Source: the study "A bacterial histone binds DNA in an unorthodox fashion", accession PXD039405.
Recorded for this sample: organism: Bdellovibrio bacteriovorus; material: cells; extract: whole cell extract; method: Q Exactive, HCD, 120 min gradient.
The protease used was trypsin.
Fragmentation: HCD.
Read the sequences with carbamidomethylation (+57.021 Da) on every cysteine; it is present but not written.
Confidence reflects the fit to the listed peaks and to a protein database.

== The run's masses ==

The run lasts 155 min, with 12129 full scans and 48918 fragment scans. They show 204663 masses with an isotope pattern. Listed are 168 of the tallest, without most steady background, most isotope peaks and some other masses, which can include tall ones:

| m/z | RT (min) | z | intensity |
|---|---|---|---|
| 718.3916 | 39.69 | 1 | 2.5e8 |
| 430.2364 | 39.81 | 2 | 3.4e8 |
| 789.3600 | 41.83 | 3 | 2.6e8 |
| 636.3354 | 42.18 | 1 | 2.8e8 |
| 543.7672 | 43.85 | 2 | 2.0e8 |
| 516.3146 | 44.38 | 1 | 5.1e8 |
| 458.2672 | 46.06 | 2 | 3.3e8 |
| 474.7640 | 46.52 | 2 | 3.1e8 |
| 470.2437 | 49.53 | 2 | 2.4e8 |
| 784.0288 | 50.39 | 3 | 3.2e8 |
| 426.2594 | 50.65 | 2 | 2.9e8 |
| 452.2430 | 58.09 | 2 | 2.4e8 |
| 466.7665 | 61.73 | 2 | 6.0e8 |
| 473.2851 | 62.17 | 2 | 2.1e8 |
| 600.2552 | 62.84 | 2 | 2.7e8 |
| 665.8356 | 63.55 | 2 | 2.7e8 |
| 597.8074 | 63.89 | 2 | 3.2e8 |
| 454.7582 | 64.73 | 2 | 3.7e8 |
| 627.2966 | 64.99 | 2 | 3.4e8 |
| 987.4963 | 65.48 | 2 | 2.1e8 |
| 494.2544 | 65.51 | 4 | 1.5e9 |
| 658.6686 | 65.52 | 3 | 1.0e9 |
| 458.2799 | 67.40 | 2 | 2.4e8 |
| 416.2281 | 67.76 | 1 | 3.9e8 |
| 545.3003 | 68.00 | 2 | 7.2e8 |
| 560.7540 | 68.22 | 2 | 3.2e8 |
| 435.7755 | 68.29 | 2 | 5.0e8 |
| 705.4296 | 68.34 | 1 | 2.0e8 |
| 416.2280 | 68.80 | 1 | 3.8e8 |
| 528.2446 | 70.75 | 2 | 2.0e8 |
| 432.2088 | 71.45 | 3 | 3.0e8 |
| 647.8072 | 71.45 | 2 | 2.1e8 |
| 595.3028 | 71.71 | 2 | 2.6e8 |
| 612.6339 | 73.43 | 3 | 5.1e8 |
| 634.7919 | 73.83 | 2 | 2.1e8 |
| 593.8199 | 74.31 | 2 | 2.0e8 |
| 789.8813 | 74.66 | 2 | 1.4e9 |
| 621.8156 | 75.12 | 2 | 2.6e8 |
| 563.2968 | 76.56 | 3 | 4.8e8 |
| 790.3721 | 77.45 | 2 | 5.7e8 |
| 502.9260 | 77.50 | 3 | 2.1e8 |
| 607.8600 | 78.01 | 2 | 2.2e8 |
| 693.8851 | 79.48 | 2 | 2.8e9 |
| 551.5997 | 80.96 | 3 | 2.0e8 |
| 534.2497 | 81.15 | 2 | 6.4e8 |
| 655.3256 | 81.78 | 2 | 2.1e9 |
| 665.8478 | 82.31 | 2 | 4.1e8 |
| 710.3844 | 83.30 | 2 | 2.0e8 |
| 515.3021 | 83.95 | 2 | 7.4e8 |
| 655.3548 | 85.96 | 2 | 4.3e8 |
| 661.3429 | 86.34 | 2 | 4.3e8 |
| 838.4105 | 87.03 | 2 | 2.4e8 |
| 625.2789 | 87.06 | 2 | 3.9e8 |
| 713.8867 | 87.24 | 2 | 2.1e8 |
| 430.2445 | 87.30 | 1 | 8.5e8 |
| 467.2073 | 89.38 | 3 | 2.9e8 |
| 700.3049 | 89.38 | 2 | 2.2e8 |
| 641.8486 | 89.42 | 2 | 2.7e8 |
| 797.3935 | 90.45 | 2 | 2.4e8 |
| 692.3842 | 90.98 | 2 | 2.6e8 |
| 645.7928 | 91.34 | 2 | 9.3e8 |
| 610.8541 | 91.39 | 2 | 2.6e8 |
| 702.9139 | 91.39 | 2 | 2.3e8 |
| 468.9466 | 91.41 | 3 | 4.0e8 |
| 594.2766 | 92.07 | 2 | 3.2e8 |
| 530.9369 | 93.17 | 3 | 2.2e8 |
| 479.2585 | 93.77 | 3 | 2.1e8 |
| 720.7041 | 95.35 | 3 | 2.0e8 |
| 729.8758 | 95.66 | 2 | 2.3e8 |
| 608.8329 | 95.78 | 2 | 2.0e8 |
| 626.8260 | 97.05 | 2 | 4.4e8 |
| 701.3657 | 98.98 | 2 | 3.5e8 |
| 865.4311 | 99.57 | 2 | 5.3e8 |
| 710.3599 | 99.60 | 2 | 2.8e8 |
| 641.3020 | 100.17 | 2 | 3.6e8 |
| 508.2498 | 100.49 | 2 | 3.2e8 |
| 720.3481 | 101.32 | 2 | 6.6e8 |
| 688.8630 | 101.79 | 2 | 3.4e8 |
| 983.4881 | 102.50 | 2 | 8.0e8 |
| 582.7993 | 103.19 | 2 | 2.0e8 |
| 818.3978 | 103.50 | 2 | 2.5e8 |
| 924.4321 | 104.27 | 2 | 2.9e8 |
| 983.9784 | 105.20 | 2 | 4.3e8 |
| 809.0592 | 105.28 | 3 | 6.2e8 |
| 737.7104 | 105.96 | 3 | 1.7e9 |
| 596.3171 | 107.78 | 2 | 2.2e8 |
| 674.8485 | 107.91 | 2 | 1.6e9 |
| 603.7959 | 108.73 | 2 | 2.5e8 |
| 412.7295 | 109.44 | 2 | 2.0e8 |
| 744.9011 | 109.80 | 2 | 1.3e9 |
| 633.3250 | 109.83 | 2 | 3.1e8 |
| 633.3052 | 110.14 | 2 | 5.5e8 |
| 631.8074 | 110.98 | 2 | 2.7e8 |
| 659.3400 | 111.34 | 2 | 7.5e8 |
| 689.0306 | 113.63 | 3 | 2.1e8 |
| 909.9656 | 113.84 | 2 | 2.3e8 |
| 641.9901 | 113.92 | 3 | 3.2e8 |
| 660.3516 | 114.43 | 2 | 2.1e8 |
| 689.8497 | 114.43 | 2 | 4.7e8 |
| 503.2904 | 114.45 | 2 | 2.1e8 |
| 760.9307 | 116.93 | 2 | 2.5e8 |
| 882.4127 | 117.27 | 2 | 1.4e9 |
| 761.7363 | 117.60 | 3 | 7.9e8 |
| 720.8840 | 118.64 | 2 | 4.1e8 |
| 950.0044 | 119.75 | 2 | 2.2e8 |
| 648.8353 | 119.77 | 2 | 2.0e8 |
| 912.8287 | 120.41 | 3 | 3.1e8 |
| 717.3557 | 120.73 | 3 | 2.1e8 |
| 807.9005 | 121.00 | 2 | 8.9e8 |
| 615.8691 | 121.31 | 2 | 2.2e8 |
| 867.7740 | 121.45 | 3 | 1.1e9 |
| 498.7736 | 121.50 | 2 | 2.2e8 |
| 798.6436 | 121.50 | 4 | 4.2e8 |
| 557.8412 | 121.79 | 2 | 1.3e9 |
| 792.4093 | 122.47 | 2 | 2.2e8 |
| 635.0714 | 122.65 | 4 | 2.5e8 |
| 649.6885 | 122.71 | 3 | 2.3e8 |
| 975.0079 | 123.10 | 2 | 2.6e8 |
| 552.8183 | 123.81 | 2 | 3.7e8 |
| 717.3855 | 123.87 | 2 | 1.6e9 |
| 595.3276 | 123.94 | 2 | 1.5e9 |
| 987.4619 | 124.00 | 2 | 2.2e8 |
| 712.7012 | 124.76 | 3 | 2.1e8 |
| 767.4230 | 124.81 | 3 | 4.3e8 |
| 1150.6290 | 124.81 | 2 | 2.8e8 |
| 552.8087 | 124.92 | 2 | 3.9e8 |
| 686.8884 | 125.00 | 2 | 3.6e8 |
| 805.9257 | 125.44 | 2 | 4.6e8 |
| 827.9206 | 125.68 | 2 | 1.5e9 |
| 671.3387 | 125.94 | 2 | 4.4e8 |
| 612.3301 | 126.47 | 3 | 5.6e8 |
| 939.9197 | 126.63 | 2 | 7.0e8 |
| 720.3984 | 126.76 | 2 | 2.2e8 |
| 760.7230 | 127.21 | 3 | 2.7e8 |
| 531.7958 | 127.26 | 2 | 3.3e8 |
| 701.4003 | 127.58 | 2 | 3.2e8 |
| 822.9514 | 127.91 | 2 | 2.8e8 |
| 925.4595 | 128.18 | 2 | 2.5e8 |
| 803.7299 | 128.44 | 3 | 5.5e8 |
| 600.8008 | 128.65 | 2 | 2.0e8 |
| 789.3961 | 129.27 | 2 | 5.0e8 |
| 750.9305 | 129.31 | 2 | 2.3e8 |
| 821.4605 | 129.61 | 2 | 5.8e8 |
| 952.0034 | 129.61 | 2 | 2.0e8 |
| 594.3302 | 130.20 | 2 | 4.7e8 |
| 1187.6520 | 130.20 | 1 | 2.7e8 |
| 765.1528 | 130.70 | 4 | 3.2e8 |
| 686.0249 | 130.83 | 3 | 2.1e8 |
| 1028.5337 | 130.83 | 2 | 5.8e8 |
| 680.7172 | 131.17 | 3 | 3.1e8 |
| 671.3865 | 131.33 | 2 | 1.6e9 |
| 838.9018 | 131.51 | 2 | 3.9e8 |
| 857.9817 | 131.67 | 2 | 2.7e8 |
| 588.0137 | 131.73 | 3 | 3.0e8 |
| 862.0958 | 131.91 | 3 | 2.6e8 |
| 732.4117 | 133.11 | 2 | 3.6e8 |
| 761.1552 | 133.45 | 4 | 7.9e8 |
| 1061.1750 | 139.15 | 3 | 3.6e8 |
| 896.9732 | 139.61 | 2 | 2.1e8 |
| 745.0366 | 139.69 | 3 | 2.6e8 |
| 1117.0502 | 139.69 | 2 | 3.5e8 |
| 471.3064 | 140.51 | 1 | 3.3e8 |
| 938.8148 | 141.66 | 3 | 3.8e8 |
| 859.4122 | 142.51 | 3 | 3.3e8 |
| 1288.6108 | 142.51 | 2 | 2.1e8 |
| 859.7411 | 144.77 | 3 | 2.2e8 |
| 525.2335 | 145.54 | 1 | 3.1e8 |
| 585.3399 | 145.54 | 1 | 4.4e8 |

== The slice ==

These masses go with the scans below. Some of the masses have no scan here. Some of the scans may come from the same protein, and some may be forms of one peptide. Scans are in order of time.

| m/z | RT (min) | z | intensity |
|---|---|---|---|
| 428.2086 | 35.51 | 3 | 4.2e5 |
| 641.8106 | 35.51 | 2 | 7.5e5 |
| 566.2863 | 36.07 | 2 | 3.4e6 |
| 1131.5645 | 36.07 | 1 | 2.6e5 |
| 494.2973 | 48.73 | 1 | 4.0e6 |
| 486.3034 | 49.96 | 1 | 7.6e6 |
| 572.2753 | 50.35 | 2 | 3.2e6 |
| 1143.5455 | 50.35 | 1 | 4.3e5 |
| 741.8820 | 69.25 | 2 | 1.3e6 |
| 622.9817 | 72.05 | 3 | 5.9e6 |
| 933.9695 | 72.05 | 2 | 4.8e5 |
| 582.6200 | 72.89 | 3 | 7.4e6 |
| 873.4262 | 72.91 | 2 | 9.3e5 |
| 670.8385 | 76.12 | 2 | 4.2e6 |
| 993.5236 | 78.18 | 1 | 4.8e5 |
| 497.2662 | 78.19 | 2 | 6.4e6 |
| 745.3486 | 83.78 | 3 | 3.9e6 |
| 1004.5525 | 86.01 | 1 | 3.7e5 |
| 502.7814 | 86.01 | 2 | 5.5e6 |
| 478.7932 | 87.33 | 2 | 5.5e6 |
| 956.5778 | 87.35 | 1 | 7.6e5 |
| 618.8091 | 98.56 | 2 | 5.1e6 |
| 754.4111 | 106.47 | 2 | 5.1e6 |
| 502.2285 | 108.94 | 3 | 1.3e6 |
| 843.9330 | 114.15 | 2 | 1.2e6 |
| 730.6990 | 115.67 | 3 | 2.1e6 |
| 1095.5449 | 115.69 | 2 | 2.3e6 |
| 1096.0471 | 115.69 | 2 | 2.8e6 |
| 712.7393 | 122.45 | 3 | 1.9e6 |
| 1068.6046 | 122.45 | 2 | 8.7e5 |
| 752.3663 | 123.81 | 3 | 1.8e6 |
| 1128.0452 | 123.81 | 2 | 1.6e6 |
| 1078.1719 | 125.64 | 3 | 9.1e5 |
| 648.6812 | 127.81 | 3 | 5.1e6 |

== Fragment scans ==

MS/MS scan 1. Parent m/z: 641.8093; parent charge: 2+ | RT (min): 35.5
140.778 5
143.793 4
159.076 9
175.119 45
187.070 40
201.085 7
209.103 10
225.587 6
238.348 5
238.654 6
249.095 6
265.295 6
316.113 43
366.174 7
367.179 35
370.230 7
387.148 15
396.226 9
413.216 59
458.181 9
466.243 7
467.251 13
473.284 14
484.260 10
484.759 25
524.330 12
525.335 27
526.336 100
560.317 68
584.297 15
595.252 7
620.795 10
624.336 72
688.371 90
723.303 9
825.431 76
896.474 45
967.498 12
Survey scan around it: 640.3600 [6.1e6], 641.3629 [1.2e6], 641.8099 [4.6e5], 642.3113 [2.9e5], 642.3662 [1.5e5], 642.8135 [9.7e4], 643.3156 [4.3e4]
Sequences that fit:
1. DAEAAHQSGAGLR (99%)
From: Chemotaxis protein (tsr, Q6MR38)
Peak identities: {"175.119": "y1", "473.284": "y5", "560.317": "y6", "688.371": "y7", "825.431": "y8", "413.216": "y8 2+", "896.474": "y9", "967.498": "y10", "484.260": "y10 2+", "584.297": "y12 2+", "187.070": "b2", "316.113": "b3", "387.148": "b4", "458.181": "b5", "595.252": "b6", "723.303": "b7", "159.076": "a2", "201.085": "int AE", "209.103": "int AH"}

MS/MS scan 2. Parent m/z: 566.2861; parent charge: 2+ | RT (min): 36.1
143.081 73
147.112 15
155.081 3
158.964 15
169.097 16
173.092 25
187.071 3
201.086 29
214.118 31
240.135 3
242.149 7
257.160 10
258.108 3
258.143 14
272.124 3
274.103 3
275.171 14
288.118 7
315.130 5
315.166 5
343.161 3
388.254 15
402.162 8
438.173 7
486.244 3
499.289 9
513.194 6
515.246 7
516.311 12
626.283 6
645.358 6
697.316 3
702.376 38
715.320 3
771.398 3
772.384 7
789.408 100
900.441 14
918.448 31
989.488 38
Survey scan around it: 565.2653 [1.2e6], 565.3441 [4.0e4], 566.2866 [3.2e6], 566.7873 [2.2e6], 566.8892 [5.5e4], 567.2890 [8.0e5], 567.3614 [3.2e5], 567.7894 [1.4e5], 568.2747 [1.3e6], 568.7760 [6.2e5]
Sequences that fit:
1. AAAESGEQLQK (99%)
From: Chemotaxis protein (tsr, Q6MR38)
Peak identities: {"147.112": "y1", "275.171": "y2", "388.254": "y3", "516.311": "y4", "645.358": "y5", "702.376": "y6", "789.408": "y7", "918.448": "y8", "989.488": "y9", "143.081": "b2", "214.118": "b3", "343.161": "b4", "257.160": "y2-H2O", "258.143": "y2-NH3", "499.289": "y4-NH3", "771.398": "y7-H2O", "772.384": "y7-NH3", "900.441": "y8-H2O", "486.244": "y9-H2O 2+", "315.166": "a4", "173.092": "int AE-CO", "187.071": "int GE", "201.086": "int AE", "242.149": "int QL", "258.108": "int EQ", "272.124": "int AAE", "274.103": "int ESG", "288.118": "int AES", "315.130": "int GEQ", "402.162": "int SGEQ"}

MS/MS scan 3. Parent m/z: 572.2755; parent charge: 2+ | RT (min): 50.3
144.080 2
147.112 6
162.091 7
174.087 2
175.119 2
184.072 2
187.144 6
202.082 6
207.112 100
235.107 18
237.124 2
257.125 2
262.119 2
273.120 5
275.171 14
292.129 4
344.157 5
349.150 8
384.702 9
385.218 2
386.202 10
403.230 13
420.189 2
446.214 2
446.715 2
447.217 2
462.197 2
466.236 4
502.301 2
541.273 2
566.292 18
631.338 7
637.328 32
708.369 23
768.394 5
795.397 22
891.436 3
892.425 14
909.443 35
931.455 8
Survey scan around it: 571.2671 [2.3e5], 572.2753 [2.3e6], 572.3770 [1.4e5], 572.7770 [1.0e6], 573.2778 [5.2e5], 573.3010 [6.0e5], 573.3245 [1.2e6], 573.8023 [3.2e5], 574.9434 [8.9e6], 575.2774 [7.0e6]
Sequences that fit:
1. SFNSAAYQGAK (99%)
From: ABC-type transport system substrate-binding protein (rbsB, Q6MQM0)
Peak identities: {"147.112": "y1", "275.171": "y3", "403.230": "y4", "566.292": "y5", "637.328": "y6", "708.369": "y7", "795.397": "y8", "909.443": "y9", "235.107": "b2", "349.150": "b3", "385.218": "y4-H2O", "386.202": "y4-NH3", "891.436": "y9-H2O", "446.214": "y9-H2O 2+", "446.715": "y9-NH3 2+", "207.112": "a2", "174.087": "int NS-CO", "184.072": "int NS-H2O", "202.082": "int NS", "257.125": "int QGA", "262.119": "int FN", "273.120": "int NSA", "292.129": "int YQ", "344.157": "int NSAA", "420.189": "int FNSA", "447.217": "y9-NH3 2+ isotope"}

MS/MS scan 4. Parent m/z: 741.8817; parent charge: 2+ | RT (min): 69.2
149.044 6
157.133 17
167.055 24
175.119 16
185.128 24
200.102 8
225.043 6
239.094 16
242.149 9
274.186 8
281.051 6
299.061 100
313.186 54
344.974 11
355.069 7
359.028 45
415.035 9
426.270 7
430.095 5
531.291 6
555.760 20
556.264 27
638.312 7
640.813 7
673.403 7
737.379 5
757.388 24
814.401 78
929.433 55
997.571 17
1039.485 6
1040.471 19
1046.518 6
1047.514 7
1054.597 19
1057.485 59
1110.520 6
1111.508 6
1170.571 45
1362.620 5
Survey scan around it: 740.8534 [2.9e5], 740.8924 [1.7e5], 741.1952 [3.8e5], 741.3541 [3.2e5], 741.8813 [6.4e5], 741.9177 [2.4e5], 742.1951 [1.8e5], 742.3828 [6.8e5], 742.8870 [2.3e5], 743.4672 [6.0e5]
Sequences that fit:
1. LAQLQDGPEQEVR (99%)
From: DNA polymerase III subunit delta' (holB, Q6MP27)
Peak identities: {"175.119": "y1", "274.186": "y2", "531.291": "y4", "757.388": "y6", "814.401": "y7", "929.433": "y8", "1057.485": "y9", "1170.571": "y10", "185.128": "b2", "313.186": "b3", "426.270": "b4", "1039.485": "y9-H2O", "1040.471": "y9-NH3", "640.813": "y11-H2O 2+", "157.133": "a2", "200.102": "int AQ", "242.149": "int QL"}

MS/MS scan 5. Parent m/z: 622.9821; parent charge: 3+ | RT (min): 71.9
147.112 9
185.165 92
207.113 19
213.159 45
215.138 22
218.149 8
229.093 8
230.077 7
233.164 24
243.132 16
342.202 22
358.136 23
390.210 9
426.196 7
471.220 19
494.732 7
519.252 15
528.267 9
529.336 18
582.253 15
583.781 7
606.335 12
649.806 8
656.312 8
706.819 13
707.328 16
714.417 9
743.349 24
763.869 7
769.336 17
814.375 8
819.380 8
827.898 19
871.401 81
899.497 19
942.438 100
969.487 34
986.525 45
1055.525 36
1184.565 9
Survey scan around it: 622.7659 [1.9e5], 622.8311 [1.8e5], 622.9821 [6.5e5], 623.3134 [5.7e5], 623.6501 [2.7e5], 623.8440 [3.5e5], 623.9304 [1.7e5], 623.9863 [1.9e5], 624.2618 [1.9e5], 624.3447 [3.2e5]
Sequences that fit:
1. VLEINNEIAGASHEQSR (99%)
From: Chemotaxis protein (tsr, Q6MR38)
Peak identities: {"390.210": "y3", "519.252": "y4", "656.312": "y5", "743.349": "y6", "814.375": "y7", "871.401": "y8", "942.438": "y9", "1055.525": "y10", "528.267": "y10 2+", "1184.565": "y11", "649.806": "y12 2+", "827.898": "y15 2+", "213.159": "b2", "342.202": "b3", "583.781": "y11-H2O 2+", "819.380": "y15-NH3 2+", "185.165": "a2", "215.138": "int LE-CO", "229.093": "int NN", "243.132": "int LE", "358.136": "int NNE", "471.220": "int EINN"}
Likely co-fragmented peptide: IFSANANPTLAK (2+), giving y1 147.112, y2 218.149, y5 529.336, y7 714.417, y9 899.497, y10 986.525

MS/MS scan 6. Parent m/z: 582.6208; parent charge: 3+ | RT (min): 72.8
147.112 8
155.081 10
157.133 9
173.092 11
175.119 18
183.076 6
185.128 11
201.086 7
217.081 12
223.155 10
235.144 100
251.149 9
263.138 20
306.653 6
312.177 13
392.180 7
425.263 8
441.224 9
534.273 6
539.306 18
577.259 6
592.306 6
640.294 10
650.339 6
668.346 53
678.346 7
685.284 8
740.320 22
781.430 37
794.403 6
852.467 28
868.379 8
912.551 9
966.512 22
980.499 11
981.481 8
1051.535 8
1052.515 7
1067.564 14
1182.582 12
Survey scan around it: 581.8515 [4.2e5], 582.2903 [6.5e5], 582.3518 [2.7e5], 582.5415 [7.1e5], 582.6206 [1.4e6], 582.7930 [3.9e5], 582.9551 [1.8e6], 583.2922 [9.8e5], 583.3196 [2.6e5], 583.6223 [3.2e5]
Sequences that fit:
1. YVEATDTNAIENLHR (99%)
From: ABC-type transport system substrate-binding protein (rbsB, Q6MQM0)
Peak identities: {"175.119": "y1", "312.177": "y2", "425.263": "y3", "539.306": "y4", "668.346": "y5", "781.430": "y6", "852.467": "y7", "966.512": "y8", "1067.564": "y9", "1182.582": "y10", "263.138": "b2", "392.180": "b3", "650.339": "y5-H2O", "235.144": "a2", "155.081": "int AT-H2O", "157.133": "int AI-CO", "173.092": "int AT", "183.076": "int EA-H2O", "185.128": "int AI", "201.086": "int EA", "217.081": "int TD", "223.155": "int LH-CO", "251.149": "int LH"}

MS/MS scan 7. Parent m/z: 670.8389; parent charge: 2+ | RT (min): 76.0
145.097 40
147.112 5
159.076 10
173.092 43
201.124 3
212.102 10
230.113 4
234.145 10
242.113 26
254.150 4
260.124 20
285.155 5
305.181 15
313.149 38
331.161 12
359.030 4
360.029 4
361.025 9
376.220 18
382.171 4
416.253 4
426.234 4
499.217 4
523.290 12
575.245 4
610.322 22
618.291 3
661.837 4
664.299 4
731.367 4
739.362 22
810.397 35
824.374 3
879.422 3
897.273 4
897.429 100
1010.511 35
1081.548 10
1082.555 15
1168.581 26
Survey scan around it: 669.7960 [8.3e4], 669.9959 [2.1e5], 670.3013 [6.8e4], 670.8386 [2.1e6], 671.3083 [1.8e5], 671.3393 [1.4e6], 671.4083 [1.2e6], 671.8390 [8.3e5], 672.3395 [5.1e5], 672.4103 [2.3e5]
Sequences that fit:
1. TASALSAESFAASK (99%)
From: Chemotaxis protein (tsr, Q6MR38)
Peak identities: {"147.112": "y1", "234.145": "y2", "305.181": "y3", "376.220": "y4", "523.290": "y5", "610.322": "y6", "739.362": "y7", "810.397": "y8", "897.429": "y9", "1010.511": "y10", "1081.548": "y11", "1168.581": "y12", "173.092": "b2", "260.124": "b3", "331.161": "b4", "879.422": "y9-H2O", "242.113": "b3-H2O", "313.149": "b4-H2O", "426.234": "b5-H2O", "145.097": "a2", "661.837": "precursor-H2O 2+", "159.076": "int AS", "201.124": "int LS", "212.102": "int ASA-H2O", "230.113": "int ASA"}

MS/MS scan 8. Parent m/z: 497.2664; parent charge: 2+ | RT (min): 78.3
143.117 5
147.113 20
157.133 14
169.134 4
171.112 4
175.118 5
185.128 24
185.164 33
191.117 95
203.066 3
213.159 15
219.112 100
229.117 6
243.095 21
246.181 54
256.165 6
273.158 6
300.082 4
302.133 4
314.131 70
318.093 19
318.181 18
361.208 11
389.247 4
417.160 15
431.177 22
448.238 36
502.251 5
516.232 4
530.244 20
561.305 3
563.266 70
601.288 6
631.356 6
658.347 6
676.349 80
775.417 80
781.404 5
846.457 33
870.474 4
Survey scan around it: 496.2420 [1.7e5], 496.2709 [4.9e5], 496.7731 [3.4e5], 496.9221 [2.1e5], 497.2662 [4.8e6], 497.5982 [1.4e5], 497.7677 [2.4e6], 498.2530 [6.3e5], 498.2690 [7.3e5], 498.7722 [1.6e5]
Sequences that fit:
1. FAVIDSDVK (99%)
From: ABC-type transport system substrate-binding protein (rbsB, Q6MQM0)
Peak identities: {"147.113": "y1", "246.181": "y2", "361.208": "y3", "448.238": "y4", "563.266": "y5", "676.349": "y6", "775.417": "y7", "846.457": "y8", "219.112": "b2", "318.181": "b3", "191.117": "a2", "143.117": "int AV-CO", "171.112": "int AV", "185.164": "int VI-CO", "203.066": "int DS", "213.159": "int VI", "229.117": "int ID", "300.082": "int DSD-H2O", "302.133": "int SDV", "318.093": "int DSD", "417.160": "int DSDV", "431.177": "int IDSD"}

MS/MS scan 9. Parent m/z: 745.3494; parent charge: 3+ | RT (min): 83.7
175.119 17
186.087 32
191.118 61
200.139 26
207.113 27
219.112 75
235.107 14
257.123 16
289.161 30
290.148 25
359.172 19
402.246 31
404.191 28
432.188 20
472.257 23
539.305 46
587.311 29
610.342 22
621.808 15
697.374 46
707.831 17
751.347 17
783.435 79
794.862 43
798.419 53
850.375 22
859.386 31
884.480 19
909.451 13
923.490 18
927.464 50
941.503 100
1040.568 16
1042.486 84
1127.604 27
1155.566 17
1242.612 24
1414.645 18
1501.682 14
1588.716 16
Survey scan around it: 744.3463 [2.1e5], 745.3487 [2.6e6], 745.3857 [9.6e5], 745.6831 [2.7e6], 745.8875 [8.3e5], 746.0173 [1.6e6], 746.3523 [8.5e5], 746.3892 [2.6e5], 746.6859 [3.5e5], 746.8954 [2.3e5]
Sequences that fit:
1. FAANIESSGDSLDETSAHLNR (99%)
From: Chemotaxis protein (tsr, Q6MR38)
Peak identities: {"175.119": "y1", "289.161": "y2", "402.246": "y3", "539.305": "y4", "610.342": "y5", "697.374": "y6", "798.419": "y7", "927.464": "y8", "1042.486": "y9", "1155.566": "y10", "1242.612": "y11", "621.808": "y11 2+", "1414.645": "y13", "707.831": "y13 2+", "1501.682": "y14", "751.347": "y14 2+", "1588.716": "y15", "794.862": "y15 2+", "859.386": "y16 2+", "219.112": "b2", "290.148": "b3", "404.191": "b4", "909.451": "y8-H2O", "850.375": "y16-H2O 2+", "191.118": "a2", "186.087": "int AN", "257.123": "int AAN"}

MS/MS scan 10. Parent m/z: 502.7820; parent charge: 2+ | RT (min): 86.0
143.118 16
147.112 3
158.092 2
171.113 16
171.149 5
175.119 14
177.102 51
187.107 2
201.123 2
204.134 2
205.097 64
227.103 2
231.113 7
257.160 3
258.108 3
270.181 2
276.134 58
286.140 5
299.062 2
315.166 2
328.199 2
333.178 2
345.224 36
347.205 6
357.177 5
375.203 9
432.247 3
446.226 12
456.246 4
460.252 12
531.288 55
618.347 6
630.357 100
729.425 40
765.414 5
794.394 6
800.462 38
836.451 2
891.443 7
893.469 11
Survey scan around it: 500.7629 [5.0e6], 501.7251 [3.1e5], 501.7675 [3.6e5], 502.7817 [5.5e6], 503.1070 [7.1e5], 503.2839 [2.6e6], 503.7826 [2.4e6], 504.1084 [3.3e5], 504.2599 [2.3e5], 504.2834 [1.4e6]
Sequences that fit:
1. GFAVVADAVR (99%)
From: Chemotaxis protein (tsr, Q6MR38)
Peak identities: {"175.119": "y1", "345.224": "y3", "460.252": "y4", "531.288": "y5", "630.357": "y6", "729.425": "y7", "800.462": "y8", "205.097": "b2", "276.134": "b3", "375.203": "b4", "158.092": "y1-NH3", "257.160": "y2-NH3", "328.199": "y3-NH3", "177.102": "a2", "347.205": "a4", "143.118": "int AV-CO", "171.113": "int AV", "258.108": "int ADA", "270.181": "int AVV", "286.140": "int VAD", "357.177": "int VADA"}

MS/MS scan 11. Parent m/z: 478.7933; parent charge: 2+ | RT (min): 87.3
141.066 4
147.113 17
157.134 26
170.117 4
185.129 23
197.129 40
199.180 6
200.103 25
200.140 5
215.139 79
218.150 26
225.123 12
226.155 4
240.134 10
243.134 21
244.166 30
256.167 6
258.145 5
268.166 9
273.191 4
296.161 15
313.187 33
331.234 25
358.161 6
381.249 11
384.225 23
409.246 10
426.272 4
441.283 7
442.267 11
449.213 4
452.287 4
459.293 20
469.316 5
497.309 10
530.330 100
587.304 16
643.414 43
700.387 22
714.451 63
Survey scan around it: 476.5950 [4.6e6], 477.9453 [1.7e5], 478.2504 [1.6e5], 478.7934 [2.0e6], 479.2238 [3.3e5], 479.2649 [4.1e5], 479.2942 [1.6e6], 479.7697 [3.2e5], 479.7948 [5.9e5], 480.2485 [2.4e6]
Sequences that fit:
1. ELALAQIAK (99%)
From: ABC-type transport system substrate-binding protein (rbsB, Q6MQM0)
Peak identities: {"147.113": "y1", "218.150": "y2", "331.234": "y3", "459.293": "y4", "530.330": "y5", "643.414": "y6", "714.451": "y7", "243.134": "b2", "200.140": "y2-H2O", "441.283": "y4-H2O", "442.267": "y4-NH3", "225.123": "b2-H2O", "296.161": "b3-H2O", "409.246": "b4-H2O", "215.139": "a2", "157.134": "int LA-CO", "185.129": "int LA", "200.103": "int AQ", "256.167": "int ALA", "313.187": "int LAQ", "384.225": "int ALAQ", "426.272": "int LAQI"}

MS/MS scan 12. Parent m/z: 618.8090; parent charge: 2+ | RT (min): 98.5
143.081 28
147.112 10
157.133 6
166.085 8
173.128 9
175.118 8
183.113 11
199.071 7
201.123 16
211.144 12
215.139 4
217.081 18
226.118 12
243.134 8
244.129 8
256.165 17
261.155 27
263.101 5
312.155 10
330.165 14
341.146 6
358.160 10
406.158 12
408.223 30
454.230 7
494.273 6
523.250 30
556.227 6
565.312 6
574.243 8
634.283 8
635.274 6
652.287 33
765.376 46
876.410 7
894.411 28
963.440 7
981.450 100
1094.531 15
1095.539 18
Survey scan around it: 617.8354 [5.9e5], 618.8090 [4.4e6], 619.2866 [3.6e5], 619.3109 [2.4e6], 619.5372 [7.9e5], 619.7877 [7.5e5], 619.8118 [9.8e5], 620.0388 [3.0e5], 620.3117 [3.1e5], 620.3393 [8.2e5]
Sequences that fit:
1. AALSELEDFNK (99%)
From: Chemotaxis protein (tsr, Q6MR38)
Peak identities: {"147.112": "y1", "261.155": "y2", "408.223": "y3", "523.250": "y4", "652.287": "y5", "765.376": "y6", "894.411": "y7", "981.450": "y8", "1094.531": "y9", "143.081": "b2", "256.165": "b3", "244.129": "y2-NH3", "634.283": "y5-H2O", "876.410": "y7-H2O", "963.440": "y8-H2O", "454.230": "b5-H2O", "173.128": "int LS-CO", "183.113": "int LS-H2O", "199.071": "int SE-H2O", "201.123": "int LS", "215.139": "int EL-CO", "217.081": "int SE", "243.134": "int EL", "263.101": "int DF", "312.155": "int LSE-H2O", "330.165": "int LSE", "358.160": "int LED", "1095.539": "y9 isotope"}

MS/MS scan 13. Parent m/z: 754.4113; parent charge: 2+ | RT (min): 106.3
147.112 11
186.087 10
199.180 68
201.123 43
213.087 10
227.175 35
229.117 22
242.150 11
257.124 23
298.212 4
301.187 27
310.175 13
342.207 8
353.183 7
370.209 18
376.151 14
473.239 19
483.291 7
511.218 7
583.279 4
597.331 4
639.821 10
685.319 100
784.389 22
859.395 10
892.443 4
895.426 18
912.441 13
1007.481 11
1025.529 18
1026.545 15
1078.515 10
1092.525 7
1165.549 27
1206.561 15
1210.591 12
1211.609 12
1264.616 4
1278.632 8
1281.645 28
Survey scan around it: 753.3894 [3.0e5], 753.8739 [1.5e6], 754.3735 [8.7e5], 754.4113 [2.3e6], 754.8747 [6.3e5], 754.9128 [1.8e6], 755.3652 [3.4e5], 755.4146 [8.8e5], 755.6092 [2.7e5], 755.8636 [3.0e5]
Sequences that fit:
1. IIAGQIQVPDYYK (99%)
From: ABC-type transport system substrate-binding protein (rbsB, Q6MQM0)
Peak identities: {"147.112": "y1", "310.175": "y2", "473.239": "y3", "685.319": "y5", "784.389": "y6", "912.441": "y7", "1025.529": "y8", "1281.645": "y11", "227.175": "b2", "298.212": "b3", "483.291": "b5", "895.426": "y7-NH3", "1264.616": "y11-NH3", "199.180": "a2", "186.087": "int GQ", "213.087": "int PD", "242.150": "int QI", "257.124": "int AGQ", "370.209": "int QIQ", "376.151": "int PDY"}

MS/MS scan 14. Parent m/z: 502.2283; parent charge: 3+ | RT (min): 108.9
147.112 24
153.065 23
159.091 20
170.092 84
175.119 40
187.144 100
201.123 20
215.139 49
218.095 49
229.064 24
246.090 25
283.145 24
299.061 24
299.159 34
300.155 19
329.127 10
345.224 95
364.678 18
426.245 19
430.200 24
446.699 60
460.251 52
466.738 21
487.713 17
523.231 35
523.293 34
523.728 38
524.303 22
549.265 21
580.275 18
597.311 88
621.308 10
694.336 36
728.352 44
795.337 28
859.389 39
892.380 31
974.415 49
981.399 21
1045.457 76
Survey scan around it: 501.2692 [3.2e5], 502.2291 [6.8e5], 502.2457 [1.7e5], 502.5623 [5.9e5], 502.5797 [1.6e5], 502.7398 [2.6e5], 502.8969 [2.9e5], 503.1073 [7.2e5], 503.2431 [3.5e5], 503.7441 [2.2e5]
Sequences that fit:
1. NMTLADMMHDGLR (99%)
From: Chemotaxis protein (tsr, Q6MR38)
Peak identities: {"175.119": "y1", "345.224": "y3", "460.251": "y4", "597.311": "y5", "299.159": "y5 2+", "728.352": "y6", "364.678": "y6 2+", "859.389": "y7", "430.200": "y7 2+", "974.415": "y8", "487.713": "y8 2+", "1045.457": "y9", "523.231": "y9 2+", "246.090": "b2", "229.064": "b2-NH3", "329.127": "b3-H2O", "218.095": "a2", "187.144": "int TL-CO", "215.139": "int TL", "300.155": "int LAD", "523.728": "y9 2+ isotope"}

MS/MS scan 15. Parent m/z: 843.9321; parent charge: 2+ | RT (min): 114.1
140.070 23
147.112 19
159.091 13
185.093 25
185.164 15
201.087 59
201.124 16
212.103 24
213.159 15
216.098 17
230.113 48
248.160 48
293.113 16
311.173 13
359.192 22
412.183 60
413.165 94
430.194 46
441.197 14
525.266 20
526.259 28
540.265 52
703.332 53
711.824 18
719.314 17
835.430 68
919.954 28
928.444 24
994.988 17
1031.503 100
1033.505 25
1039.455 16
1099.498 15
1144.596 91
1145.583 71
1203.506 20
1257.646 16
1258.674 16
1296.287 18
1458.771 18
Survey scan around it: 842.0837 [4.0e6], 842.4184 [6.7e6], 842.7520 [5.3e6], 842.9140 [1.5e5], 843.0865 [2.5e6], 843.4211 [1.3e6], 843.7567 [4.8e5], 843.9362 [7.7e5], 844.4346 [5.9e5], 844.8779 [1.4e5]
Sequences that fit:
1. QTAEIISQIYYETK (99%)
From: Phosphohistidine phosphatase (sixA, Q6MP54)
Peak identities: {"147.112": "y1", "248.160": "y2", "540.265": "y4", "703.332": "y5", "1031.503": "y8", "1144.596": "y9", "230.113": "b2", "430.194": "b4", "359.192": "y3-H2O", "212.103": "b2-H2O", "412.183": "b4-H2O", "413.165": "b4-NH3", "525.266": "b5-H2O", "526.259": "b5-NH3", "835.430": "precursor-NH3 2+", "201.087": "int AE", "201.124": "int IS", "216.098": "int SQ", "293.113": "int YE"}

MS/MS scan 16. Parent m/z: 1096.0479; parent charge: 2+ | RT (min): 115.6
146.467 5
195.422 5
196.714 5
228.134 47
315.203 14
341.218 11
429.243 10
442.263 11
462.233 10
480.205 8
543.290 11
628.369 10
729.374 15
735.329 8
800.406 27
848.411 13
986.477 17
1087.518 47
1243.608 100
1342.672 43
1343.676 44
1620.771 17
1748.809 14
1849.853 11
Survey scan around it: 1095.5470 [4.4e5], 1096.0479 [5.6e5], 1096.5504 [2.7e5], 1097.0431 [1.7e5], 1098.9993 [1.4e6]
Sequences that fit:
1. INITENYVGVTGEAWNNPAK via the M+1 peak (99%)
From: ABC-type transport system substrate-binding protein (rbsB, Q6MQM0)
Peak identities: {"315.203": "y3", "429.243": "y4", "543.290": "y5", "729.374": "y6", "800.406": "y7", "986.477": "y9", "1087.518": "y10", "1243.608": "y12", "1342.672": "y13", "1748.809": "y16", "1849.853": "y17", "228.134": "b2", "341.218": "b3", "442.263": "b4", "848.411": "b7", "1343.676": "y13 isotope"}

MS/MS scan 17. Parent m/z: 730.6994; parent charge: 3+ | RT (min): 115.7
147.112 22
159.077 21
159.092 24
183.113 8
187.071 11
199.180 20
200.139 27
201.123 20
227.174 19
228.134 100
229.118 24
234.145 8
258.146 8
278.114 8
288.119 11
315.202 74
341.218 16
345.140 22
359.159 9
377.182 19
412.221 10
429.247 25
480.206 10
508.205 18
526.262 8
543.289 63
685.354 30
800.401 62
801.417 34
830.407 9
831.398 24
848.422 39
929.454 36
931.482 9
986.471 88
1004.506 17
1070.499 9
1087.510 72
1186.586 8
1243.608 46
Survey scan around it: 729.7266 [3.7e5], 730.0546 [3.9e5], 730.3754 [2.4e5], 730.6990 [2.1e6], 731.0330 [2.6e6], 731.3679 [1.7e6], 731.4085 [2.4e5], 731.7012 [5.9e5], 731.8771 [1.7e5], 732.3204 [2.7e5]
Sequences that fit:
1. INITENYVGVTGEAWNNPAK (99%)
From: ABC-type transport system substrate-binding protein (rbsB, Q6MQM0)
Peak identities: {"147.112": "y1", "315.202": "y3", "429.247": "y4", "543.289": "y5", "800.401": "y7", "929.454": "y8", "986.471": "y9", "1087.510": "y10", "1186.586": "y11", "1243.608": "y12", "228.134": "b2", "341.218": "b3", "685.354": "b6", "848.422": "b7", "1004.506": "b9", "201.123": "y2-NH3", "412.221": "y4-NH3", "526.262": "y5-NH3", "1070.499": "y10-NH3", "830.407": "b7-H2O", "831.398": "b7-NH3", "200.139": "a2", "159.077": "int TG", "187.071": "int GE", "258.146": "int GVT", "278.114": "int NY", "288.119": "int TGE", "345.140": "int TEN", "359.159": "int TGEA", "377.182": "int NYV", "508.205": "int TENY", "159.092": "imm. W"}

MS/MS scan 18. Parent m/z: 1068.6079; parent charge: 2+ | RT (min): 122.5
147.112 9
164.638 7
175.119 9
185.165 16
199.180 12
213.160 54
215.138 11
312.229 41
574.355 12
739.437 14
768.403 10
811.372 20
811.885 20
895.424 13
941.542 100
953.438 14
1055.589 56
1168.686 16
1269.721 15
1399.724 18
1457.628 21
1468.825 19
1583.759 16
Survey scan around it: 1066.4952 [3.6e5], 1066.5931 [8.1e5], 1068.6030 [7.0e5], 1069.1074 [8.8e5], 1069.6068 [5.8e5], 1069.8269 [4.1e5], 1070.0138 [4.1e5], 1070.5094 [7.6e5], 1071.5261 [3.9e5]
Sequences that fit:
1. VIVIDQAQTLNPQAANSLLK (99%)
From: DNA polymerase III subunit delta' (holB, Q6MP27)
Peak identities: {"147.112": "y1", "574.355": "y5", "941.542": "y9", "1055.589": "y10", "1168.686": "y11", "1269.721": "y12", "1468.825": "y14", "213.160": "b2", "312.229": "b3", "739.437": "b7", "185.165": "a2", "215.138": "int TL"}

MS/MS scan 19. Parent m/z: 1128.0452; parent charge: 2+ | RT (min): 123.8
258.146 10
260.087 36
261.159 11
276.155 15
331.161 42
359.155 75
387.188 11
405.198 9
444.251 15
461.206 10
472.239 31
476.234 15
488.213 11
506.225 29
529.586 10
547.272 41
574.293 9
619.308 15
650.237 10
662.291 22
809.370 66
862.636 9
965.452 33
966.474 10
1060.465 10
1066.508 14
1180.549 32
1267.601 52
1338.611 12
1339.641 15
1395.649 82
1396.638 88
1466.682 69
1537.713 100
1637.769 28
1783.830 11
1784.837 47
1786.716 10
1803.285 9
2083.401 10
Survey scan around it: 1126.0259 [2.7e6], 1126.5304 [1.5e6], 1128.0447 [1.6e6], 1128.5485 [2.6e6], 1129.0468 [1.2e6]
Sequences that fit:
1. GSDVIFVAAGASNTGVFDAAEEK (99%)
From: ABC-type transport system substrate-binding protein (rbsB, Q6MQM0)
Peak identities: {"276.155": "y2", "405.198": "y3", "476.234": "y4", "547.272": "y5", "662.291": "y6", "809.370": "y7", "965.452": "y9", "1066.508": "y10", "1180.549": "y11", "1338.611": "y13", "1395.649": "y14", "1466.682": "y15", "1537.713": "y16", "1783.830": "y18", "260.087": "b3", "359.155": "b4", "472.239": "b5", "619.308": "b6", "258.146": "y2-H2O", "387.188": "y3-H2O", "331.161": "a4", "261.159": "int IF"}

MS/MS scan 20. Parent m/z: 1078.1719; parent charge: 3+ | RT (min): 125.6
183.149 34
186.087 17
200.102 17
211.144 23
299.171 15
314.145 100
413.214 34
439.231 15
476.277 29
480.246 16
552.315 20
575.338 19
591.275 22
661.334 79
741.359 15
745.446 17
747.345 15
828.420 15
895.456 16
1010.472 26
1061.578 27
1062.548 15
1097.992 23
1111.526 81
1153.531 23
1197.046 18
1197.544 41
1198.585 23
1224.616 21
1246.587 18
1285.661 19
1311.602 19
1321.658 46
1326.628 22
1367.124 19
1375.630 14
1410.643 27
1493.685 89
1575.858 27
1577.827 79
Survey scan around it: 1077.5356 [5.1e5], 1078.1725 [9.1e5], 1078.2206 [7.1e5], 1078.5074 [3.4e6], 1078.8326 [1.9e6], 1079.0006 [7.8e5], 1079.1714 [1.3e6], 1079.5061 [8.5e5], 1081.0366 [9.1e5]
Sequences that fit:
1. NAQVAQEVAQTSDQMSQMSHGMQGLVSELK (90%)
From: Chemotaxis protein (tsr, Q6MR38)
Peak identities: {"476.277": "y4", "575.338": "y5", "745.446": "y7", "1061.578": "y10", "1285.661": "y12", "1197.046": "y22 2+", "1246.587": "y23 2+", "1410.643": "y26 2+", "186.087": "b2", "314.145": "b3", "413.214": "b4", "741.359": "b7", "299.171": "int AQV", "1197.544": "y22 2+ isotope"}

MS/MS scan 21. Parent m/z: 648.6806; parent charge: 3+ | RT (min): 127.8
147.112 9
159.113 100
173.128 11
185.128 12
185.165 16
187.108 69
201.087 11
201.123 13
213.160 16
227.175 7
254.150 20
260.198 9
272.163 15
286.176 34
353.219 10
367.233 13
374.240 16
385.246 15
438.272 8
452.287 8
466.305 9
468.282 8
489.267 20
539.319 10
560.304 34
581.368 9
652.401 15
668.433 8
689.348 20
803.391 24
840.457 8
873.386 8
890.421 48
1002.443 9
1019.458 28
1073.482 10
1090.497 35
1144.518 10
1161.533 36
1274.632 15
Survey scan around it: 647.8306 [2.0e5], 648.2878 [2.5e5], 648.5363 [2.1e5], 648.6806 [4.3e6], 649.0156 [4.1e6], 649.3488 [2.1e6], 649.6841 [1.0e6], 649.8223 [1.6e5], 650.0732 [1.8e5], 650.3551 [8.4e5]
Sequences that fit:
1. SVVLASLLAAESNEADNLK (99%)
From: Chemotaxis protein (tsr, Q6MR38)
Peak identities: {"147.112": "y1", "260.198": "y2", "374.240": "y3", "489.267": "y4", "560.304": "y5", "689.348": "y6", "803.391": "y7", "890.421": "y8", "1019.458": "y9", "1090.497": "y10", "1161.533": "y11", "1274.632": "y12", "187.108": "b2", "286.176": "b3", "873.386": "y8-NH3", "1002.443": "y9-NH3", "1073.482": "y10-NH3", "1144.518": "y11-NH3", "452.287": "b5-H2O", "539.319": "b6-H2O", "652.401": "b7-H2O", "159.113": "a2", "173.128": "int SL-CO", "185.128": "int LA", "185.165": "int VL-CO", "201.087": "int AE", "201.123": "int SL", "213.160": "int VL", "227.175": "int LL", "254.150": "int LAS-H2O", "272.163": "int LAS", "385.246": "int LASL"}

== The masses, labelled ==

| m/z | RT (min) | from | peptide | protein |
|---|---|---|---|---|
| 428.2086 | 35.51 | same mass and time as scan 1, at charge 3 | DAEAAHQSGAGLR | tsr |
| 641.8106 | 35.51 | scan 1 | DAEAAHQSGAGLR | tsr |
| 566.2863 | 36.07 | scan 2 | AAAESGEQLQK | tsr |
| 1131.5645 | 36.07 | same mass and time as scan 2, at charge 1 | AAAESGEQLQK | tsr |
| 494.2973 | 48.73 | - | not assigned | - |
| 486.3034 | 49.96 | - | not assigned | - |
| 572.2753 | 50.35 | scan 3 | SFNSAAYQGAK | rbsB |
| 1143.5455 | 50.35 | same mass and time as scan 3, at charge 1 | SFNSAAYQGAK | rbsB |
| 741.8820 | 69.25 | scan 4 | LAQLQDGPEQEVR | holB |
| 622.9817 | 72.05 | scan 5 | VLEINNEIAGASHEQSR | tsr |
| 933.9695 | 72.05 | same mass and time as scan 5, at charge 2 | VLEINNEIAGASHEQSR | tsr |
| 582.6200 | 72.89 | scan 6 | YVEATDTNAIENLHR | rbsB |
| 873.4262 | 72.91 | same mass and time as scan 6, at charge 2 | YVEATDTNAIENLHR | rbsB |
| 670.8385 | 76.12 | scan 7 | TASALSAESFAASK | tsr |
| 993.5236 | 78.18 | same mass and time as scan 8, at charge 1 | FAVIDSDVK | rbsB |
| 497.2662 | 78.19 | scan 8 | FAVIDSDVK | rbsB |
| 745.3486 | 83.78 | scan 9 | FAANIESSGDSLDETSAHLNR | tsr |
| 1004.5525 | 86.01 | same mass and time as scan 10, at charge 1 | GFAVVADAVR | tsr |
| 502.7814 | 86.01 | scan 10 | GFAVVADAVR | tsr |
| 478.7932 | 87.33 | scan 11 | ELALAQIAK | rbsB |
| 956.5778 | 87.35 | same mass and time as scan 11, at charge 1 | ELALAQIAK | rbsB |
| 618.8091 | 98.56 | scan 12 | AALSELEDFNK | tsr |
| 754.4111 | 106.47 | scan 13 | IIAGQIQVPDYYK | rbsB |
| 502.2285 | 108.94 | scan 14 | NMTLADMMHDGLR | tsr |
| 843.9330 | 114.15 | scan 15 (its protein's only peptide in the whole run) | QTAEIISQIYYETK | sixA (rests on one peptide) |
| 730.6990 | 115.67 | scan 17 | INITENYVGVTGEAWNNPAK | rbsB |
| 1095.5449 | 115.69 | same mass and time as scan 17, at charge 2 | INITENYVGVTGEAWNNPAK | rbsB |
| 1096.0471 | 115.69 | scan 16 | INITENYVGVTGEAWNNPAK via the M+1 peak | rbsB |
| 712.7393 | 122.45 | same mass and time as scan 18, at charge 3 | VIVIDQAQTLNPQAANSLLK | holB |
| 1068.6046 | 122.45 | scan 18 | VIVIDQAQTLNPQAANSLLK | holB |
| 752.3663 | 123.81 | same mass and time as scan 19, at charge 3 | GSDVIFVAAGASNTGVFDAAEEK | rbsB |
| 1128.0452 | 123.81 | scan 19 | GSDVIFVAAGASNTGVFDAAEEK | rbsB |
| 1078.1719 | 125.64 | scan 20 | NAQVAQEVAQTSDQMSQMSHGMQGLVSELK | tsr |
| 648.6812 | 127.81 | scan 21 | SVVLASLLAAESNEADNLK | tsr |

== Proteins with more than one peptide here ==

- Scans 1, 2, 5, 7, 9, 10, 12, 14, 20 and 21: 10 peptides of Chemotaxis protein (tsr, Q6MR38). These scans cover residues 51-82, 143-153, 172-184, 216-236, 275-288, 345-354, 384-394, 402-418 and 437-466 of its 471 residues.
- Scans 3, 6, 8, 11, 13, 16, 17 and 19: 7 peptides of ABC-type transport system substrate-binding protein (rbsB, Q6MQM0). These scans cover residues 51-61, 73-87, 120-128, 188-207, 210-241 and 325-337 of its 339 residues.
- Scans 4 and 18: 2 peptides of DNA polymerase III subunit delta' (holB, Q6MP27). These scans cover residues 110-129 and 192-204 of its 314 residues.